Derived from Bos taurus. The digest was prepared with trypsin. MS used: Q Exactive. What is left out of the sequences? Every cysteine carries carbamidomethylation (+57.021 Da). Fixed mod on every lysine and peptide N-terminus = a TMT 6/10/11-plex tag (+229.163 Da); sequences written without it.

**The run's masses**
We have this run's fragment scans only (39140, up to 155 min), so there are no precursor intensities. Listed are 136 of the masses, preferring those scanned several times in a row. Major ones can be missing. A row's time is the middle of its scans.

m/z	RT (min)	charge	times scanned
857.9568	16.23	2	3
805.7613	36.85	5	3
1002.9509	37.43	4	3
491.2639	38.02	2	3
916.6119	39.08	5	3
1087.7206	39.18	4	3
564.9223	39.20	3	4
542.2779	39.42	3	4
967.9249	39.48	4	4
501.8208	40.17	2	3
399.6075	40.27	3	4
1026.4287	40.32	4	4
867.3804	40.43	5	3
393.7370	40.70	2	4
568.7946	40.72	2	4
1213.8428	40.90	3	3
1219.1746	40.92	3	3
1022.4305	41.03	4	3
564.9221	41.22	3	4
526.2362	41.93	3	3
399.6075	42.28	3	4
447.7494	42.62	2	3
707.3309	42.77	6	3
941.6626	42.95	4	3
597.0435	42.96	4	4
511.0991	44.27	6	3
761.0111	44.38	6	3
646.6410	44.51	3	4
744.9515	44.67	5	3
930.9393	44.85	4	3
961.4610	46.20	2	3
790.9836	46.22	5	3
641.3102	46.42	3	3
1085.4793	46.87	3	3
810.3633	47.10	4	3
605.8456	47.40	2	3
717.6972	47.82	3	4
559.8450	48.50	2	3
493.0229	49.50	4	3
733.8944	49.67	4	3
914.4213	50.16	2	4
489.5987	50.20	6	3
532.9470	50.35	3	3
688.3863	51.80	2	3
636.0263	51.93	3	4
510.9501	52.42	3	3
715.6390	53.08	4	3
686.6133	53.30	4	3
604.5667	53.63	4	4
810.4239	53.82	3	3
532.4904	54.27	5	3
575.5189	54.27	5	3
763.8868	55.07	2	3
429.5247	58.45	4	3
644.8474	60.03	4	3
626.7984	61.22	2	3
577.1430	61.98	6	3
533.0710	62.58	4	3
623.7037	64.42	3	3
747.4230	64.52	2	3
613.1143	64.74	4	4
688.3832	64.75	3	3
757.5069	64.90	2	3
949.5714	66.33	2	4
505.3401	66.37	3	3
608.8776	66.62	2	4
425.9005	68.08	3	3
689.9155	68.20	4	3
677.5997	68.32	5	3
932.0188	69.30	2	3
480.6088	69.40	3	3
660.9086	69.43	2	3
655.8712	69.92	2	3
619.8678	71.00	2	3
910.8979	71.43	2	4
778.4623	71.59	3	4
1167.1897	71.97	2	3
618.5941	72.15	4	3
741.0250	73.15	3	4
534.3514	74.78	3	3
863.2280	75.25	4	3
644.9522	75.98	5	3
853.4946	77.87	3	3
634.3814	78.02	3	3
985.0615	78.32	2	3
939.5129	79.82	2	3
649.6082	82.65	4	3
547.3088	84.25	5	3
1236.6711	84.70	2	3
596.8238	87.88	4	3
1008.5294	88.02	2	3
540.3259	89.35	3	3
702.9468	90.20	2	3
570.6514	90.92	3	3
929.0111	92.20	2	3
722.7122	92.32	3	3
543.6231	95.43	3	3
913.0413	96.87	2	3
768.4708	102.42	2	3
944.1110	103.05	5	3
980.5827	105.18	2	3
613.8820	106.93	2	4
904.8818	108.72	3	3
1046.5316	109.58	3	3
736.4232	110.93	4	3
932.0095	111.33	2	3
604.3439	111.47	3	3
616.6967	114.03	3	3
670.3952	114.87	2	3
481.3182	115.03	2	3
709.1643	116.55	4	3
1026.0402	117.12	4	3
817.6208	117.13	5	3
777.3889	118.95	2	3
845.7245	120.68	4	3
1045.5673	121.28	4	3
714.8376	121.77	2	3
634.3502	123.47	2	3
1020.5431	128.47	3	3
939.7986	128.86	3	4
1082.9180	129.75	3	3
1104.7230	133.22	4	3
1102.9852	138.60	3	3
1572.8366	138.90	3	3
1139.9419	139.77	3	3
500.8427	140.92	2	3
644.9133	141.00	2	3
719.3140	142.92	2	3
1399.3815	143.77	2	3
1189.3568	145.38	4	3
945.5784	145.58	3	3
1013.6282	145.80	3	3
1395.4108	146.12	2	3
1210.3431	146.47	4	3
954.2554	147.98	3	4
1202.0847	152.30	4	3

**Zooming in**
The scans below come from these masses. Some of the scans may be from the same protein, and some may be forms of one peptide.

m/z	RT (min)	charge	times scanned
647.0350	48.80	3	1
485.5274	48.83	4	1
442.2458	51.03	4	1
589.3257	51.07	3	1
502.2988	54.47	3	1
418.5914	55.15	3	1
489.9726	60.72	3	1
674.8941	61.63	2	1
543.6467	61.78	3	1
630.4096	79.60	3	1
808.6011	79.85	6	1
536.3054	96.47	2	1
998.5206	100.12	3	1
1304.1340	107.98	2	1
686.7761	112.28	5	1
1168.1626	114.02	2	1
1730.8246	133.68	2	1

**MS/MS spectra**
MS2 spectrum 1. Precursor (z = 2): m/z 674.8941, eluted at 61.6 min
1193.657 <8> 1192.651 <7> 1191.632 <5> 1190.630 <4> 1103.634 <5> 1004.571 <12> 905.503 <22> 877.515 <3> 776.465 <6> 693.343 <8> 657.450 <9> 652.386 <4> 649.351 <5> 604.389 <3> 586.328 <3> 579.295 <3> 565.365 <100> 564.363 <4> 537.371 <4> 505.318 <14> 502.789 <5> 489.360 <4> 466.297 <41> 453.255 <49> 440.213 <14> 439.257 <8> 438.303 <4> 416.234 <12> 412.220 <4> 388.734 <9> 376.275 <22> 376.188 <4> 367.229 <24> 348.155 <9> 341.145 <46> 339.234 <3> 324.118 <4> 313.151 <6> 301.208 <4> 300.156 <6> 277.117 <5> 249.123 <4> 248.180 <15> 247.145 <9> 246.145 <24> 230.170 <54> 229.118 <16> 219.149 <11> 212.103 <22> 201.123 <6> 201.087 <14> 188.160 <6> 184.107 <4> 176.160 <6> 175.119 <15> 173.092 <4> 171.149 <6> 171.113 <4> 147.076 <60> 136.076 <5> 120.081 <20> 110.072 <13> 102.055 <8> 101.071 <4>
Fragment assignments: b3 565.37; y1 147.08; tag ion 230.17; b6++ 453.26; int(PNE) 341.15; b2 466.30; y2 246.15; b1 367.23; int(PN) 212.10; b6 905.50; y2-NH3 229.12; int(VPNE) 440.21; Imm-H 110.07; b7 1004.57; b5++ 388.73; Imm-E 102.06; b5 776.47; b7++ 502.79; b8 1103.63; a2 438.30; Imm-Q 101.07; a3 537.37; int(PN-CO) 184.11; a1 339.23
ID: HVVPNEVVVQ
Confidence in the match: confident, 99%
Protein: Gelsolin (GSN, Q3SX14)

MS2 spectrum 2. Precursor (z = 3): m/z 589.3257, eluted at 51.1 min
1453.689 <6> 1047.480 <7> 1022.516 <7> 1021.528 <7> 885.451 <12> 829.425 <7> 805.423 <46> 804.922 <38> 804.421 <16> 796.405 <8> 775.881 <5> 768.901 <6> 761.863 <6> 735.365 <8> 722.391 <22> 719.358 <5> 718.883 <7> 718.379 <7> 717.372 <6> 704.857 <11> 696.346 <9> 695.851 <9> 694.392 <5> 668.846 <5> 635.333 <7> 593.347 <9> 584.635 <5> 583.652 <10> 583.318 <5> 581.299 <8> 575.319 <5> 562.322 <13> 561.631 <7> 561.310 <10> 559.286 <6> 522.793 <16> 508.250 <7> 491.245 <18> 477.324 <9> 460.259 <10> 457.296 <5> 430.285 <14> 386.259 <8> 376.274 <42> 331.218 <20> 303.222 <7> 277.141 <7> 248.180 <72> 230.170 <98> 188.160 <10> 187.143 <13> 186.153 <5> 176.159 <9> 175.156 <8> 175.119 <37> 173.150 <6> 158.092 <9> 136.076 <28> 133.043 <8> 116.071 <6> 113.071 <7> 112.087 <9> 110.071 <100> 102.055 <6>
Fragment assignments: Imm-H 110.07; tag ion 230.17; y1 376.27; Imm-Y 136.08; b4 722.39; b1 331.22; y6++ 522.79; b2 430.29; b5 885.45; parent-NH3+++ 583.65; b3 593.35; Imm-R-NH3 112.09; b9++ 695.85; b7-NH3++ 581.30; b6 1022.52; y9++ M+1 718.88; y9++ 718.38; a1 303.22; Imm-E 102.06; y8++ 668.85; a4 694.39; parent-H2O+++ 583.32
ID: TVYEYHRPDK
Confidence in the match: confident, 99%
Protein: Complement C5 (C5, F1MY85)

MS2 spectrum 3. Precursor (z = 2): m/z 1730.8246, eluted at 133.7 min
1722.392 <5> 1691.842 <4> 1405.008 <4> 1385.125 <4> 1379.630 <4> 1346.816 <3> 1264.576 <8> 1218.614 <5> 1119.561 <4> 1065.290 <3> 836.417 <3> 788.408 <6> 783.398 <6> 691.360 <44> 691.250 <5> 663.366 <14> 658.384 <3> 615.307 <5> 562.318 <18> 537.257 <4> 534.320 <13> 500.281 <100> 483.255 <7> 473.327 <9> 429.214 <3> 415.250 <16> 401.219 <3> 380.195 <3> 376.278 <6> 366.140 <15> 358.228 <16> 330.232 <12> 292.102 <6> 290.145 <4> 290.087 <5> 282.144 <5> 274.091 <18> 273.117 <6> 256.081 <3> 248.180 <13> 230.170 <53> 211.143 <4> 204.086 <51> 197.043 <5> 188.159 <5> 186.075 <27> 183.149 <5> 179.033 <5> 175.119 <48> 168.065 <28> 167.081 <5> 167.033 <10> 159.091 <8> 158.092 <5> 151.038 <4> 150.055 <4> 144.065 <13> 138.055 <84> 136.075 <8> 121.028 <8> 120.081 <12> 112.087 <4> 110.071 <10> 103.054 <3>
Fragment assignments: y4 500.28; tag ion 230.17; y1 175.12; b4 691.36; b3 562.32; b2 415.25; b1 358.23; a4 663.37; a3 534.32; a1 330.23; Imm-F 120.08; Imm-Y 136.08; Imm-W 159.09; y4-NH3 483.26; y7-H2O 783.40; y2-NH3 273.12; b5 788.41; int(PL-CO) 183.15; y5 615.31; int(PPS) 282.14; y1-NH3 158.09; int(PL) 211.14; y2 290.15; Imm-R-NH3 112.09; y11 1379.63; b8 1119.56; int(PPSF) 429.21
ID: QGFEPPSFVGWFLGWDDNYWSVDPLDR as its M+2 isotope
Confidence in the match: confident, 99%
Protein: Gelsolin (GSN, Q3SX14)

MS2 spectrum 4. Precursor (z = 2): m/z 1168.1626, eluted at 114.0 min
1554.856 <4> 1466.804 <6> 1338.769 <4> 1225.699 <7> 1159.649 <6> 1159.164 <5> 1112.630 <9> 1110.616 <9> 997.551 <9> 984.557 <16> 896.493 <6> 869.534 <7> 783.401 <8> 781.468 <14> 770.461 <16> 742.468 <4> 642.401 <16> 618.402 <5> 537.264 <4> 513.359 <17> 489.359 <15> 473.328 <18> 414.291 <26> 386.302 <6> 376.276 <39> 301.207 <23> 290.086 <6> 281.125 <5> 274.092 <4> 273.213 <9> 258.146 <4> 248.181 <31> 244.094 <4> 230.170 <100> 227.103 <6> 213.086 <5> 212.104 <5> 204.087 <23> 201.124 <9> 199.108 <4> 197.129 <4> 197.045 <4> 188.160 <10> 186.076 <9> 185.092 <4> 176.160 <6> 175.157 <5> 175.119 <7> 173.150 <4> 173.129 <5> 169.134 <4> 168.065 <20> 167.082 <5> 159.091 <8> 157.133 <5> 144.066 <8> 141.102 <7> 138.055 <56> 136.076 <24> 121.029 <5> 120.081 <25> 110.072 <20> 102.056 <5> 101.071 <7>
Fragment assignments: tag ion 230.17; y1 376.28; b2 414.29; Imm-Y 136.08; b1 301.21; b3 513.36; b4 642.40; b5 770.46; b7 984.56; y2 489.36; y4 781.47; a1 273.21; y7 1110.62; Imm-Q 101.07; b6 869.53; b9 1225.70; y10 1466.80; parent-NH3++ 1159.65; y5 896.49; y3 618.40; Imm-E 102.06; parent-H2O++ 1159.16; a5 742.47; b12 1554.86
ID: ALVEQVDQLLTDYEIK
Confidence in the match: confident, 99%
Protein: Complement C5 (C5, F1MY85)

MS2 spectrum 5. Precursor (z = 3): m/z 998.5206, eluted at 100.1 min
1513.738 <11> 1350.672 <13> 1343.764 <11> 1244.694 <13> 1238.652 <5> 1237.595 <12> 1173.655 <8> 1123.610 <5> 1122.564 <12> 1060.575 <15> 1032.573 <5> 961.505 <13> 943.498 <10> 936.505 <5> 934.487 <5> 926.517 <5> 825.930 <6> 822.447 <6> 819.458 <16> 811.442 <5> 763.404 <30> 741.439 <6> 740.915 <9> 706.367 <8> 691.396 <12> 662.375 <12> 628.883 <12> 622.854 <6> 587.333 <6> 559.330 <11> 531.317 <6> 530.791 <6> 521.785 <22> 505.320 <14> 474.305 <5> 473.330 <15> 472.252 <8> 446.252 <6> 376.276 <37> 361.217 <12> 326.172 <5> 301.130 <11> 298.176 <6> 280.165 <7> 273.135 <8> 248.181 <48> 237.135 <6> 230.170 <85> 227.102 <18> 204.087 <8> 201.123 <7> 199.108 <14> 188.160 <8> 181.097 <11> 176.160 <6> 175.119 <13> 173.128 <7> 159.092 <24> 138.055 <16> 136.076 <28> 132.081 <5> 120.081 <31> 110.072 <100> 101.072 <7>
Fragment assignments: -
ID: not identified

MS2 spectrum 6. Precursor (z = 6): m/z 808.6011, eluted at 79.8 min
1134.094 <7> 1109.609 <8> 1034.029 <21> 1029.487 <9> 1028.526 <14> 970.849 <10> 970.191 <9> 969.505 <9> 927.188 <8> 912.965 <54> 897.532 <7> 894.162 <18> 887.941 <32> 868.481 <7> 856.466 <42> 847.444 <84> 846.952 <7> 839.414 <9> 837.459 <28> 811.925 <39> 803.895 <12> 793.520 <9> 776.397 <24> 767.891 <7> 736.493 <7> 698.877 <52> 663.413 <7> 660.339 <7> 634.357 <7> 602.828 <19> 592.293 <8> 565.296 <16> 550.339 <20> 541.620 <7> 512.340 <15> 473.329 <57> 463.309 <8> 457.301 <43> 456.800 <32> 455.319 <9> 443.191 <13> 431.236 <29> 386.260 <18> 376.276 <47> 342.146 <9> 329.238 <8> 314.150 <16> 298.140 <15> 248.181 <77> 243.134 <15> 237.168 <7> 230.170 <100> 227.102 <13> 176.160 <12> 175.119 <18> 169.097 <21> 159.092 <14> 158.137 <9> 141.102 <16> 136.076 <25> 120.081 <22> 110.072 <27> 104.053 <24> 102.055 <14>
Fragment assignments: tag ion 230.17; y21+++ 856.47; y15++ 887.94; y4 431.24; y20+++ 837.46; Imm-H 110.07; Imm-M 104.05; y9++ 602.83; y22+++ 894.16; y1 175.12; int(GPK) 512.34; int(AEP) 298.14; y18++ 1028.53; Imm-E 102.06; y13++ 803.90; y14++ 839.41; y24+++ 970.19; y15+++ 592.29; y23+++ 927.19; int(PKPAL) 736.49; y10++ 660.34
ID: ARVHVSEEGAEPEAMLEVLGPKPALPAGTEDTAKEDAANR as its M+3 isotope
Confidence in the match: leaning, 80%
Protein: Gelsolin (GSN, Q3SX14), if the peptide is right

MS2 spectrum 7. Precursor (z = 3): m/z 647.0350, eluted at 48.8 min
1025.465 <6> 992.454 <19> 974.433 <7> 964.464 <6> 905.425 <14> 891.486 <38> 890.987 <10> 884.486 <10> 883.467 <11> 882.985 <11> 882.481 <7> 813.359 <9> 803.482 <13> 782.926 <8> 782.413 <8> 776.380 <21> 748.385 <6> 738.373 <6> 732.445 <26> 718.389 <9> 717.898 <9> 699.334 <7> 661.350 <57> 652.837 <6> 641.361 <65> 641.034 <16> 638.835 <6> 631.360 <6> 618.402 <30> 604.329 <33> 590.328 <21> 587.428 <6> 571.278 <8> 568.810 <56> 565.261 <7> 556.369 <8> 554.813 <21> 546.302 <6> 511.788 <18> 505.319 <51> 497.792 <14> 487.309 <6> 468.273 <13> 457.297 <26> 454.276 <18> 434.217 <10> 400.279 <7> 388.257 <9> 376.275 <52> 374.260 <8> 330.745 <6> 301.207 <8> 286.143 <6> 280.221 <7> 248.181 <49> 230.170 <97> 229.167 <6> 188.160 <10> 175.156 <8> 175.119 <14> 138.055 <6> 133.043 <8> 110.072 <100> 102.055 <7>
Fragment assignments: tag ion 230.17; parent-NH3+++ 641.36; b8++ 661.35; b6++ 568.81; y1 376.28; y2 505.32; b7++ 604.33; y3 618.40; y4 732.45; b5++ 511.79; parent-H2O+++ 641.03; y5 803.48; b4++ 468.27; b9++ 717.90; b3++ 388.26; Imm-C(cam) 133.04; b10++ 782.41; Imm-E 102.06; y2-H2O 487.31; b8-NH3++ 652.84; b1 587.43
ID: KTSCSNANLEK
Confidence in the match: confident, 99%
Protein: Complement C5 (C5, F1MY85)

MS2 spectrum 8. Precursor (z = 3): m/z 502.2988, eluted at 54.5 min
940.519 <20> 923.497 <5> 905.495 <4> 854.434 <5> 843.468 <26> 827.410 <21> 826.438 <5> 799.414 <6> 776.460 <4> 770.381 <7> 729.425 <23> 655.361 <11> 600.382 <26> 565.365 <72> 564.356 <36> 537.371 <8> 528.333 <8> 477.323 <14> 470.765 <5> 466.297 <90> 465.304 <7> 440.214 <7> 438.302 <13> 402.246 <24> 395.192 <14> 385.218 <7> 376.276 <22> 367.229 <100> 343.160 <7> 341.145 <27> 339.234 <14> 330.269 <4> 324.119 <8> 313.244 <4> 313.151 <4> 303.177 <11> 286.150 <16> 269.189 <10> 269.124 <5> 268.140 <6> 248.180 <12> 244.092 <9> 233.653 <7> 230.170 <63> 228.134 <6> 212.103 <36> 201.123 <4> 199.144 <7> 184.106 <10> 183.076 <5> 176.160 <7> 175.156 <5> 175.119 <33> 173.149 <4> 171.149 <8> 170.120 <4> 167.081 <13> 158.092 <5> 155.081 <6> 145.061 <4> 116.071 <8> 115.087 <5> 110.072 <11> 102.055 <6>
Against scan 1, the neutral mass is about 156.10 Da heavier. Shared peaks include scan 1's b1, b2, b3, b5 and b6. Moved by the same mass: that scan's y1 to 303.18 (y2 here), y2 to 402.25 (y3 here).
Fragment assignments: b1 367.23; b2 466.30; b3 565.37; tag ion 230.17; int(PN) 212.10; y1 175.12; int(PNE) 341.15; y5 600.38; y7 843.47; y3 402.25; y6 729.43; y8 940.52; y2-NH3 286.15; a1 339.23; a2 438.30; Imm-H 110.07; y2 303.18; int(NE) 244.09; a3 537.37; int(VV-CO) 171.15; int(NEV) 343.16; y3-NH3 385.22; int(VPNE) 440.21; b2++ 233.65; int(VV) 199.14; Imm-E 102.06; int(VQ) 228.13; y1-NH3 158.09; y8-NH3 923.50; y8++ 470.77; y7-NH3 826.44; b5 776.46; b6 905.50
ID: HVVPNEVVVQR
Confidence in the match: confident, 99%
Protein: Gelsolin (GSN, Q3SX14)

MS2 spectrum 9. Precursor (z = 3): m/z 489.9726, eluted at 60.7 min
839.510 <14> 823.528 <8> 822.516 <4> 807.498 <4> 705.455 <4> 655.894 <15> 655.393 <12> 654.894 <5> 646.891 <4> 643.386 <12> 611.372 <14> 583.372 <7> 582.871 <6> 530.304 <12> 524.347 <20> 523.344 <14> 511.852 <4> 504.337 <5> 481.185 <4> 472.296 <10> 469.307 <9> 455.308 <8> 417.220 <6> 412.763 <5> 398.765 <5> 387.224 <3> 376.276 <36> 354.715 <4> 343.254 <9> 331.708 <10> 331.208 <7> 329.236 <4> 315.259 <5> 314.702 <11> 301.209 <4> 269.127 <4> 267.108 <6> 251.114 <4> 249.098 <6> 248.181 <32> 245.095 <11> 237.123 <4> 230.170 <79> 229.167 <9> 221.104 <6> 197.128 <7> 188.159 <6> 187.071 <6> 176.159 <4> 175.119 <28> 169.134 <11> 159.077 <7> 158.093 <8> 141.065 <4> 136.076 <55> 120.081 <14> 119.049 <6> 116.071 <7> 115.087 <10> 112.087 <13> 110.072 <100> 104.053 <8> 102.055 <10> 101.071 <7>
Fragment assignments: tag ion 230.17; y1 175.12; y7 839.51; b3-NH3 611.37; Imm-R-NH3 112.09; y4 530.30; y5 643.39; b3++ 314.70; Imm-E 102.06; b2 472.30; b6++ 469.31; b1 343.25; y1-NH3 158.09; b8++ M+1 583.37; Imm-Q 101.07; y3 417.22; b8++ 582.87; b5++ 412.76; a1 315.26; b4-NH3++ 354.72; b5-NH3 807.50
ID: LERPVILNQR as its M+1 isotope
Confidence in the match: confident, 99%
Protein: Hepatocyte growth factor-like protein (MST1, Q24K22)

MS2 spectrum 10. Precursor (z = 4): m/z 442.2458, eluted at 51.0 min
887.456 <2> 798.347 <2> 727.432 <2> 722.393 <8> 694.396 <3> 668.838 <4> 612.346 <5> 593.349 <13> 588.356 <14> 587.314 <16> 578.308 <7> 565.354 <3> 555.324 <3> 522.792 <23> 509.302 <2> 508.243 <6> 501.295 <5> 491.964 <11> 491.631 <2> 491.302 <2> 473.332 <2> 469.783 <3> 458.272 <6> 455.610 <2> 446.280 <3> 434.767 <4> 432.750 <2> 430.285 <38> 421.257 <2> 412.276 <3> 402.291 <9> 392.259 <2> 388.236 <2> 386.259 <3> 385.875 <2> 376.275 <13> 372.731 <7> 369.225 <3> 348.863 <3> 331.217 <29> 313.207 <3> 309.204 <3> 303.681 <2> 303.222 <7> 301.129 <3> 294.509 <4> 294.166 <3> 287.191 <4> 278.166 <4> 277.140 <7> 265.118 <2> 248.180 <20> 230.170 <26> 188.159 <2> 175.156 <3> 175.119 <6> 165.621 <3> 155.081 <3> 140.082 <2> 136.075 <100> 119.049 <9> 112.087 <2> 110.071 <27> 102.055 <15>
The same neutral mass as scan 2, at another charge and at about the same time. Recurring here: that scan's b1, b2, b3, b4, y1, y6++ and y8++.
Fragment assignments: Imm-Y 136.08; b2 430.29; b1 331.22; Imm-H 110.07; tag ion 230.17; y6++ 522.79; y7++ 587.31; Imm-E 102.06; y3 588.36; b3 593.35; y1 376.28; a2 402.29; b4 722.39; y7-H2O++ 578.31; y4++ 372.73; a1 303.22; y8++ 668.84; y5+++ 294.51; a3 565.35; int(YH) 301.13; int(HR) 294.17; b2-H2O 412.28; y6+++ 348.86; a4 694.40; Imm-R-NH3 112.09; y2 491.30; y5-NH3++ 432.75; y4-NH3 727.43
ID: TVYEYHRPDK
Confidence in the match: confident, 99%
Protein: Complement C5 (C5, F1MY85)

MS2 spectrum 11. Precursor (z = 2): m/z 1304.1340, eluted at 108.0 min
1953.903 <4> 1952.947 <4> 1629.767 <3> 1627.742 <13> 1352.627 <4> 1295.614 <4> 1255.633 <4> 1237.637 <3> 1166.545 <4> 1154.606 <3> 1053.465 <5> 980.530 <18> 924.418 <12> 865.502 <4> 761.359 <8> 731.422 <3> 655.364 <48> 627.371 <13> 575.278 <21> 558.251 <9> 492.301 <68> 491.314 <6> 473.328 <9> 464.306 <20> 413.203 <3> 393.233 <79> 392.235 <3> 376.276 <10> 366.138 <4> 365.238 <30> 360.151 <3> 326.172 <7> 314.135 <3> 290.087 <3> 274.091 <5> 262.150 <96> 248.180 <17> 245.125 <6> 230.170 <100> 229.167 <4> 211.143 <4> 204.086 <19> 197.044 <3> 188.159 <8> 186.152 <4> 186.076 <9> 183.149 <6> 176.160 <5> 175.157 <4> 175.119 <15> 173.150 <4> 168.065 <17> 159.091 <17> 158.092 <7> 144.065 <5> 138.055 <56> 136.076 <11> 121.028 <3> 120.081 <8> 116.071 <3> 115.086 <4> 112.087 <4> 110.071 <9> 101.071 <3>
Fragment assignments: tag ion 230.17; y2 262.15; b1 393.23; b2 492.30; b3 655.36; a1 365.24; y5 575.28; a2 464.31; b6 980.53; Imm-W 159.09; y1 175.12; y13 1627.74; a3 627.37; y7 924.42; Imm-Y 136.08; y5-NH3 558.25; y6 761.36; int(PLD) 326.17; y1-NH3 158.09; y2-NH3 245.13; int(PL-CO) 183.15; y8 1053.47; b9 1255.63; Imm-R-NH3 112.09; parent-NH3++ 1295.61; b5 865.50; y9 1166.55; int(PL) 211.14; y10 1352.63; b9-H2O 1237.64; int(PLDS) 413.20; int(PTD) 314.14; y3-NH3 360.15
ID: YVYPLDSSTWIEYWPTDSR
Confidence in the match: confident, 99%
Protein: Complement C5 (C5, F1MY85)

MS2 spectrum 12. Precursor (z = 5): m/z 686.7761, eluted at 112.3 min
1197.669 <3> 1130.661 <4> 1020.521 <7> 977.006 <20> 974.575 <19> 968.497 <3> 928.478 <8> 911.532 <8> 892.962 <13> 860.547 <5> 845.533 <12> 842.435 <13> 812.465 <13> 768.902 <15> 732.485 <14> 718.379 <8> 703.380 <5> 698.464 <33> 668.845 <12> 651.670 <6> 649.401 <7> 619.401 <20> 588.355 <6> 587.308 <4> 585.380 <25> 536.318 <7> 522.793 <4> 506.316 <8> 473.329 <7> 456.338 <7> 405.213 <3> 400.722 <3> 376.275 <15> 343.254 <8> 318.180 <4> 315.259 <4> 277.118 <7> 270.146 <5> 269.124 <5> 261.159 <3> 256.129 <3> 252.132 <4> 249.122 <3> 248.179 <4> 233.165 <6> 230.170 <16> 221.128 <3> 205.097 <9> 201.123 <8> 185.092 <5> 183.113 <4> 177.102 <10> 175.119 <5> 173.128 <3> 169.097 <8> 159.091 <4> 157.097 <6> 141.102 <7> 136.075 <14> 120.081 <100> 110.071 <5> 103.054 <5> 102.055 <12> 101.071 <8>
Against scan 2, this peptide measures about 1663.89 Da heavier. The peaks in common include that scan's y1, y6++, y8++ and y9++.
Fragment assignments: Imm-F 120.08; b4 698.46; b3 585.38; y14++ 977.01; b6 974.58; tag ion 230.17; y1 376.28; y10++ 768.90; Imm-Y 136.08; y11++ 842.44; y12++ 892.96; y8++ 668.85; b5 845.53; Imm-E 102.06; int(GF-CO) 177.10; int(GF) 205.10; b1 343.25; int(LS) 201.12; y9++ 718.38; int(PA) 169.10; y13++ 928.48; int(PA-CO) 141.10; y15++ 1020.52; int(FE) 277.12; b2 456.34; y3 588.36; int(LF-CO) 233.17; int(VG) 157.10; y14+++ 651.67; Imm-H 110.07; int(PAT) 270.15; int(SP) 185.09; int(GFL) 318.18; y6++ 522.79; y7++ 587.31; int(PAT-H2O) 252.13; a1 315.26; int(LS-H2O) 183.11; b8 1130.66; int(LS-CO) 173.13; int(GFLS) 405.21; int(TF-CO) 221.13; int(SPA) 256.13; int(TF) 249.12; y14-NH3++ 968.50; int(LF) 261.16
ID: IIELFEVGFLSPATFTVYEYHRPDK
Confidence in the match: confident, 99%
Protein: Complement C5 (C5, F1MY85)

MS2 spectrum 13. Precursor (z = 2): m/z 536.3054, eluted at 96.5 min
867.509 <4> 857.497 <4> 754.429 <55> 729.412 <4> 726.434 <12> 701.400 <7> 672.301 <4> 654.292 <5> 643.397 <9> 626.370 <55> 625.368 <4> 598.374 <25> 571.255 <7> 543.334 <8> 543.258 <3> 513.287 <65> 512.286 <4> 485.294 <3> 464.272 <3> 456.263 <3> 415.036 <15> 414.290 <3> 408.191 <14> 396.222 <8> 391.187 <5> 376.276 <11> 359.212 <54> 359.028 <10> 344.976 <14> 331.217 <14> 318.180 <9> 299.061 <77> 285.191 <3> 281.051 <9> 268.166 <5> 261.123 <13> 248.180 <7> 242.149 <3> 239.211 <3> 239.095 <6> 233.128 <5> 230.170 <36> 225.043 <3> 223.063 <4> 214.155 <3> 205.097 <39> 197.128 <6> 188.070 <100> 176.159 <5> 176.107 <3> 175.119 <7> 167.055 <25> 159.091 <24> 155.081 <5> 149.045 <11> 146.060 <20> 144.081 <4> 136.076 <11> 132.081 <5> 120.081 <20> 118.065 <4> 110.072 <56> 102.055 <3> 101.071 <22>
Fragment assignments: b3 513.29; b5 754.43; b4 626.37; b1 359.21; y1 205.10; tag ion 230.17; a4 598.37; Imm-W 159.09; Imm-Q 101.07; a1 331.22; a5 726.43; y2 318.18; int(PGLQ) 396.22; int(PGL) 268.17; b6 867.51; a3 485.29; b2 456.26; Imm-E 102.06
ID: EPGLQIW
Confidence in the match: fairly confident, 95%
Protein: Gelsolin (GSN, Q3SX14)

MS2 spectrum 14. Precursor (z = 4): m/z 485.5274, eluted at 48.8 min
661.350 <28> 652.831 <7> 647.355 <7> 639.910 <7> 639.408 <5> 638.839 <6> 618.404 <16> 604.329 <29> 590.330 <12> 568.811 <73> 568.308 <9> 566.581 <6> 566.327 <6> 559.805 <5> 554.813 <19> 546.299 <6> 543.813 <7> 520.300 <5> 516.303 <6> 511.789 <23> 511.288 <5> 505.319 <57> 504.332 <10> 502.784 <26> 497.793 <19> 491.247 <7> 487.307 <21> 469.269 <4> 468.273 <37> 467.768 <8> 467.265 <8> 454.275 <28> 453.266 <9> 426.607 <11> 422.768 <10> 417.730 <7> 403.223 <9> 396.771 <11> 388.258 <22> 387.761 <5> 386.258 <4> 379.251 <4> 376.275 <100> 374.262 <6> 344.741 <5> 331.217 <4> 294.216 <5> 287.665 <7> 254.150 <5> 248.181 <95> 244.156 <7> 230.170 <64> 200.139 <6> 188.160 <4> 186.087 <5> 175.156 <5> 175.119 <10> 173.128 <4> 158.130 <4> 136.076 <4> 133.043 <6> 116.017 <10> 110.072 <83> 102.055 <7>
The same neutral mass as scan 7, at another charge and at about the same time. Recurring here: that scan's b4++, b5++, b6++, b7++, b8++, y1, y2 and y3.
Fragment assignments: y1 376.28; b6++ 568.81; tag ion 230.17; y2 505.32; b4++ 468.27; b7++ 604.33; b8++ 661.35; y7++ 502.78; b5++ 511.79; b3++ 388.26; y2-H2O 487.31; y3 618.40; Imm-E 102.06; y2-H2O++ 244.16; Imm-C(cam) 133.04; b1++ 294.22; b2++ 344.74; b6-H2O++ 559.81; int(NA) 186.09; b3-H2O++ 379.25
ID: KTSCSNANLEK
Confidence in the match: confident, 99%
Protein: Complement C5 (C5, F1MY85)

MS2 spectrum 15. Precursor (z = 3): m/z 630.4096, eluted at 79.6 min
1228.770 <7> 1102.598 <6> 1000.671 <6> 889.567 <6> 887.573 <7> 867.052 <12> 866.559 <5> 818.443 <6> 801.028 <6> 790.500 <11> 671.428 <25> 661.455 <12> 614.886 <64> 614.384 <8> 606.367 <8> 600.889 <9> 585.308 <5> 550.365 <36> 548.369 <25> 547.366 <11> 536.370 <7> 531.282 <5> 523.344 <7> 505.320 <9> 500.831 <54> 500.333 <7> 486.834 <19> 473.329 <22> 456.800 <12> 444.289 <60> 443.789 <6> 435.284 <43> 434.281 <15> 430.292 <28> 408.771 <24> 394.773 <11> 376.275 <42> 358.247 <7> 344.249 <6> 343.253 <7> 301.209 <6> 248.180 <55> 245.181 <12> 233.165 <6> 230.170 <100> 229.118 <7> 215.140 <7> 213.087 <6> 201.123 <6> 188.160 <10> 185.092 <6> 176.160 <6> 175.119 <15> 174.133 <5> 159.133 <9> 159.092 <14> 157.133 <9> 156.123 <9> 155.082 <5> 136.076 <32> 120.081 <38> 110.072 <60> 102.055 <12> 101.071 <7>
Fragment assignments: -
ID: not identified

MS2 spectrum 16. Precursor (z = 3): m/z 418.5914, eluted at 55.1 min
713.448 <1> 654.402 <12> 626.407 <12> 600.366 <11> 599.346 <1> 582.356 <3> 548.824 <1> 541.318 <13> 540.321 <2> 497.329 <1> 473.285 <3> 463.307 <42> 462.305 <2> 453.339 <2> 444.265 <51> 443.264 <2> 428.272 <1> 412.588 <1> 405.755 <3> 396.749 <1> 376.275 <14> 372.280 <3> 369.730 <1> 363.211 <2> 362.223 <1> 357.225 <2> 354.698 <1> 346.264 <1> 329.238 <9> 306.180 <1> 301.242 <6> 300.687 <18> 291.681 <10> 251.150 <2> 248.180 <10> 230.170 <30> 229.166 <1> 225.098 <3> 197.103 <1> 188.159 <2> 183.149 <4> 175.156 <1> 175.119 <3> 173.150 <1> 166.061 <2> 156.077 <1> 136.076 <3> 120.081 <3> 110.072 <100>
Fragment assignments: Imm-H 110.07; b2 444.27; y2 463.31; tag ion 230.17; y3++ 300.69; y1 376.28; b3 541.32; b4 654.40; a4 626.41; y3 600.37; y3-H2O++ 291.68; b1 329.24; a1 301.24; int(HS) 225.10; y5++ 405.76; y3-H2O 582.36; int(LH) 251.15; y4++ 357.23; parent-H2O+++ 412.59; y5-H2O++ 396.75; y4 713.45; int(HS-CO) 197.10
ID: VDPLHSK
Confidence in the match: confident, 99%
Protein: Hepatocyte growth factor-like protein (MST1, Q24K22)

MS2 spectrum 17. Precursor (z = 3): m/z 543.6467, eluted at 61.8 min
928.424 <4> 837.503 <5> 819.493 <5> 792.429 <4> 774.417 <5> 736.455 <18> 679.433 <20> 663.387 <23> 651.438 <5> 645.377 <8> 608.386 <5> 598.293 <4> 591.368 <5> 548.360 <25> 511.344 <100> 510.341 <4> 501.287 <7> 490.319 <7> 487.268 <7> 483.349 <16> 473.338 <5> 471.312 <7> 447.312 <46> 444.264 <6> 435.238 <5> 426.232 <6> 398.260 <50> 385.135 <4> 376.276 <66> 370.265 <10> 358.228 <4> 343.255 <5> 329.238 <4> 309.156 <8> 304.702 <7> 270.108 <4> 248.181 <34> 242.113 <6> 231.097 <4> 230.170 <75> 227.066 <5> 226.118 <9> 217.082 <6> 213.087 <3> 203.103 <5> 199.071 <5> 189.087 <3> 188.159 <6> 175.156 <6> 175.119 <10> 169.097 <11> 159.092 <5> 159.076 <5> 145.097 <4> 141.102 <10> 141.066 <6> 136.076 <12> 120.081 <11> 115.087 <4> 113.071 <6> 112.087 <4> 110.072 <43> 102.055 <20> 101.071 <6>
Fragment assignments: b3 511.34; tag ion 230.17; y1 376.28; b2 398.26; y2 447.31; y3 548.36; y4 663.39; b5 679.43; Imm-E 102.06; b6 736.46; a3 483.35; int(PA) 169.10; a2 370.27; int(PA-CO) 141.10; int(PAG) 226.12; y4-H2O 645.38; int(GT-H2O) 141.07; int(DT) 217.08; int(GT) 159.08; int(DT-H2O) 199.07; b7 837.50; a5 651.44; y5-H2O 774.42; b7-H2O 819.49; int(TE-CO) 203.10; y5 792.43; int(TE) 231.10; int(TE-H2O) 213.09; int(DT-CO) 189.09
ID: PALPAGTEDTAK
Confidence in the match: confident, 99%
Protein: Gelsolin (GSN, Q3SX14)

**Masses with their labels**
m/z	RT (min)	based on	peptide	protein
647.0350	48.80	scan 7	KTSCSNANLEK	Complement C5 (F1MY85)
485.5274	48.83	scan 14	KTSCSNANLEK	Complement C5 (F1MY85)
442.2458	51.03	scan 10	TVYEYHRPDK	Complement C5 (F1MY85)
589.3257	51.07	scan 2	TVYEYHRPDK	Complement C5 (F1MY85)
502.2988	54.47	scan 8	HVVPNEVVVQR	GSN
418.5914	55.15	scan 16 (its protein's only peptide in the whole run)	VDPLHSK	MST1 (rests on one peptide)
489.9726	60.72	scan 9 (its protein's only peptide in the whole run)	LERPVILNQR as its M+1 isotope	MST1 (rests on one peptide)
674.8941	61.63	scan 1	HVVPNEVVVQ	GSN
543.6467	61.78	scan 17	PALPAGTEDTAK	GSN
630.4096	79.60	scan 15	unlabelled	-
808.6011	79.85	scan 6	ARVHVSEEGAEPEAMLEVLGPKPALPAGTEDTAKEDAANR as its M+3 isotope (uncertain)	GSN, if the peptide is right
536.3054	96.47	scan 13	EPGLQIW	GSN
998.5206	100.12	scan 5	unlabelled	-
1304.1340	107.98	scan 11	YVYPLDSSTWIEYWPTDSR	Complement C5 (F1MY85)
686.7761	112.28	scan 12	IIELFEVGFLSPATFTVYEYHRPDK	Complement C5 (F1MY85)
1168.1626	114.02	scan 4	ALVEQVDQLLTDYEIK	Complement C5 (F1MY85)
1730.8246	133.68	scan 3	QGFEPPSFVGWFLGWDDNYWSVDPLDR as its M+2 isotope	GSN

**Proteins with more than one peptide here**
- Scans 1, 3, 8, 13 and 17: 5 peptides of Gelsolin (GSN, Q3SX14). These scans cover residues 14-20, 127-137, 227-238 and 698-724 of its 731 residues. Scan 6 may belong here too.
- Scans 2, 4, 7, 10, 11, 12 and 14: 5 peptides of Complement C5 (C5, F1MY85). These scans cover residues 1439-1454, 1477-1501, 1601-1611 and 1633-1651 of its 1677 residues.
- Scans 9 and 16: 2 peptides of Hepatocyte growth factor-like protein (MST1, Q24K22). These scans cover residues 476-482 and 575-584 of its 712 residues.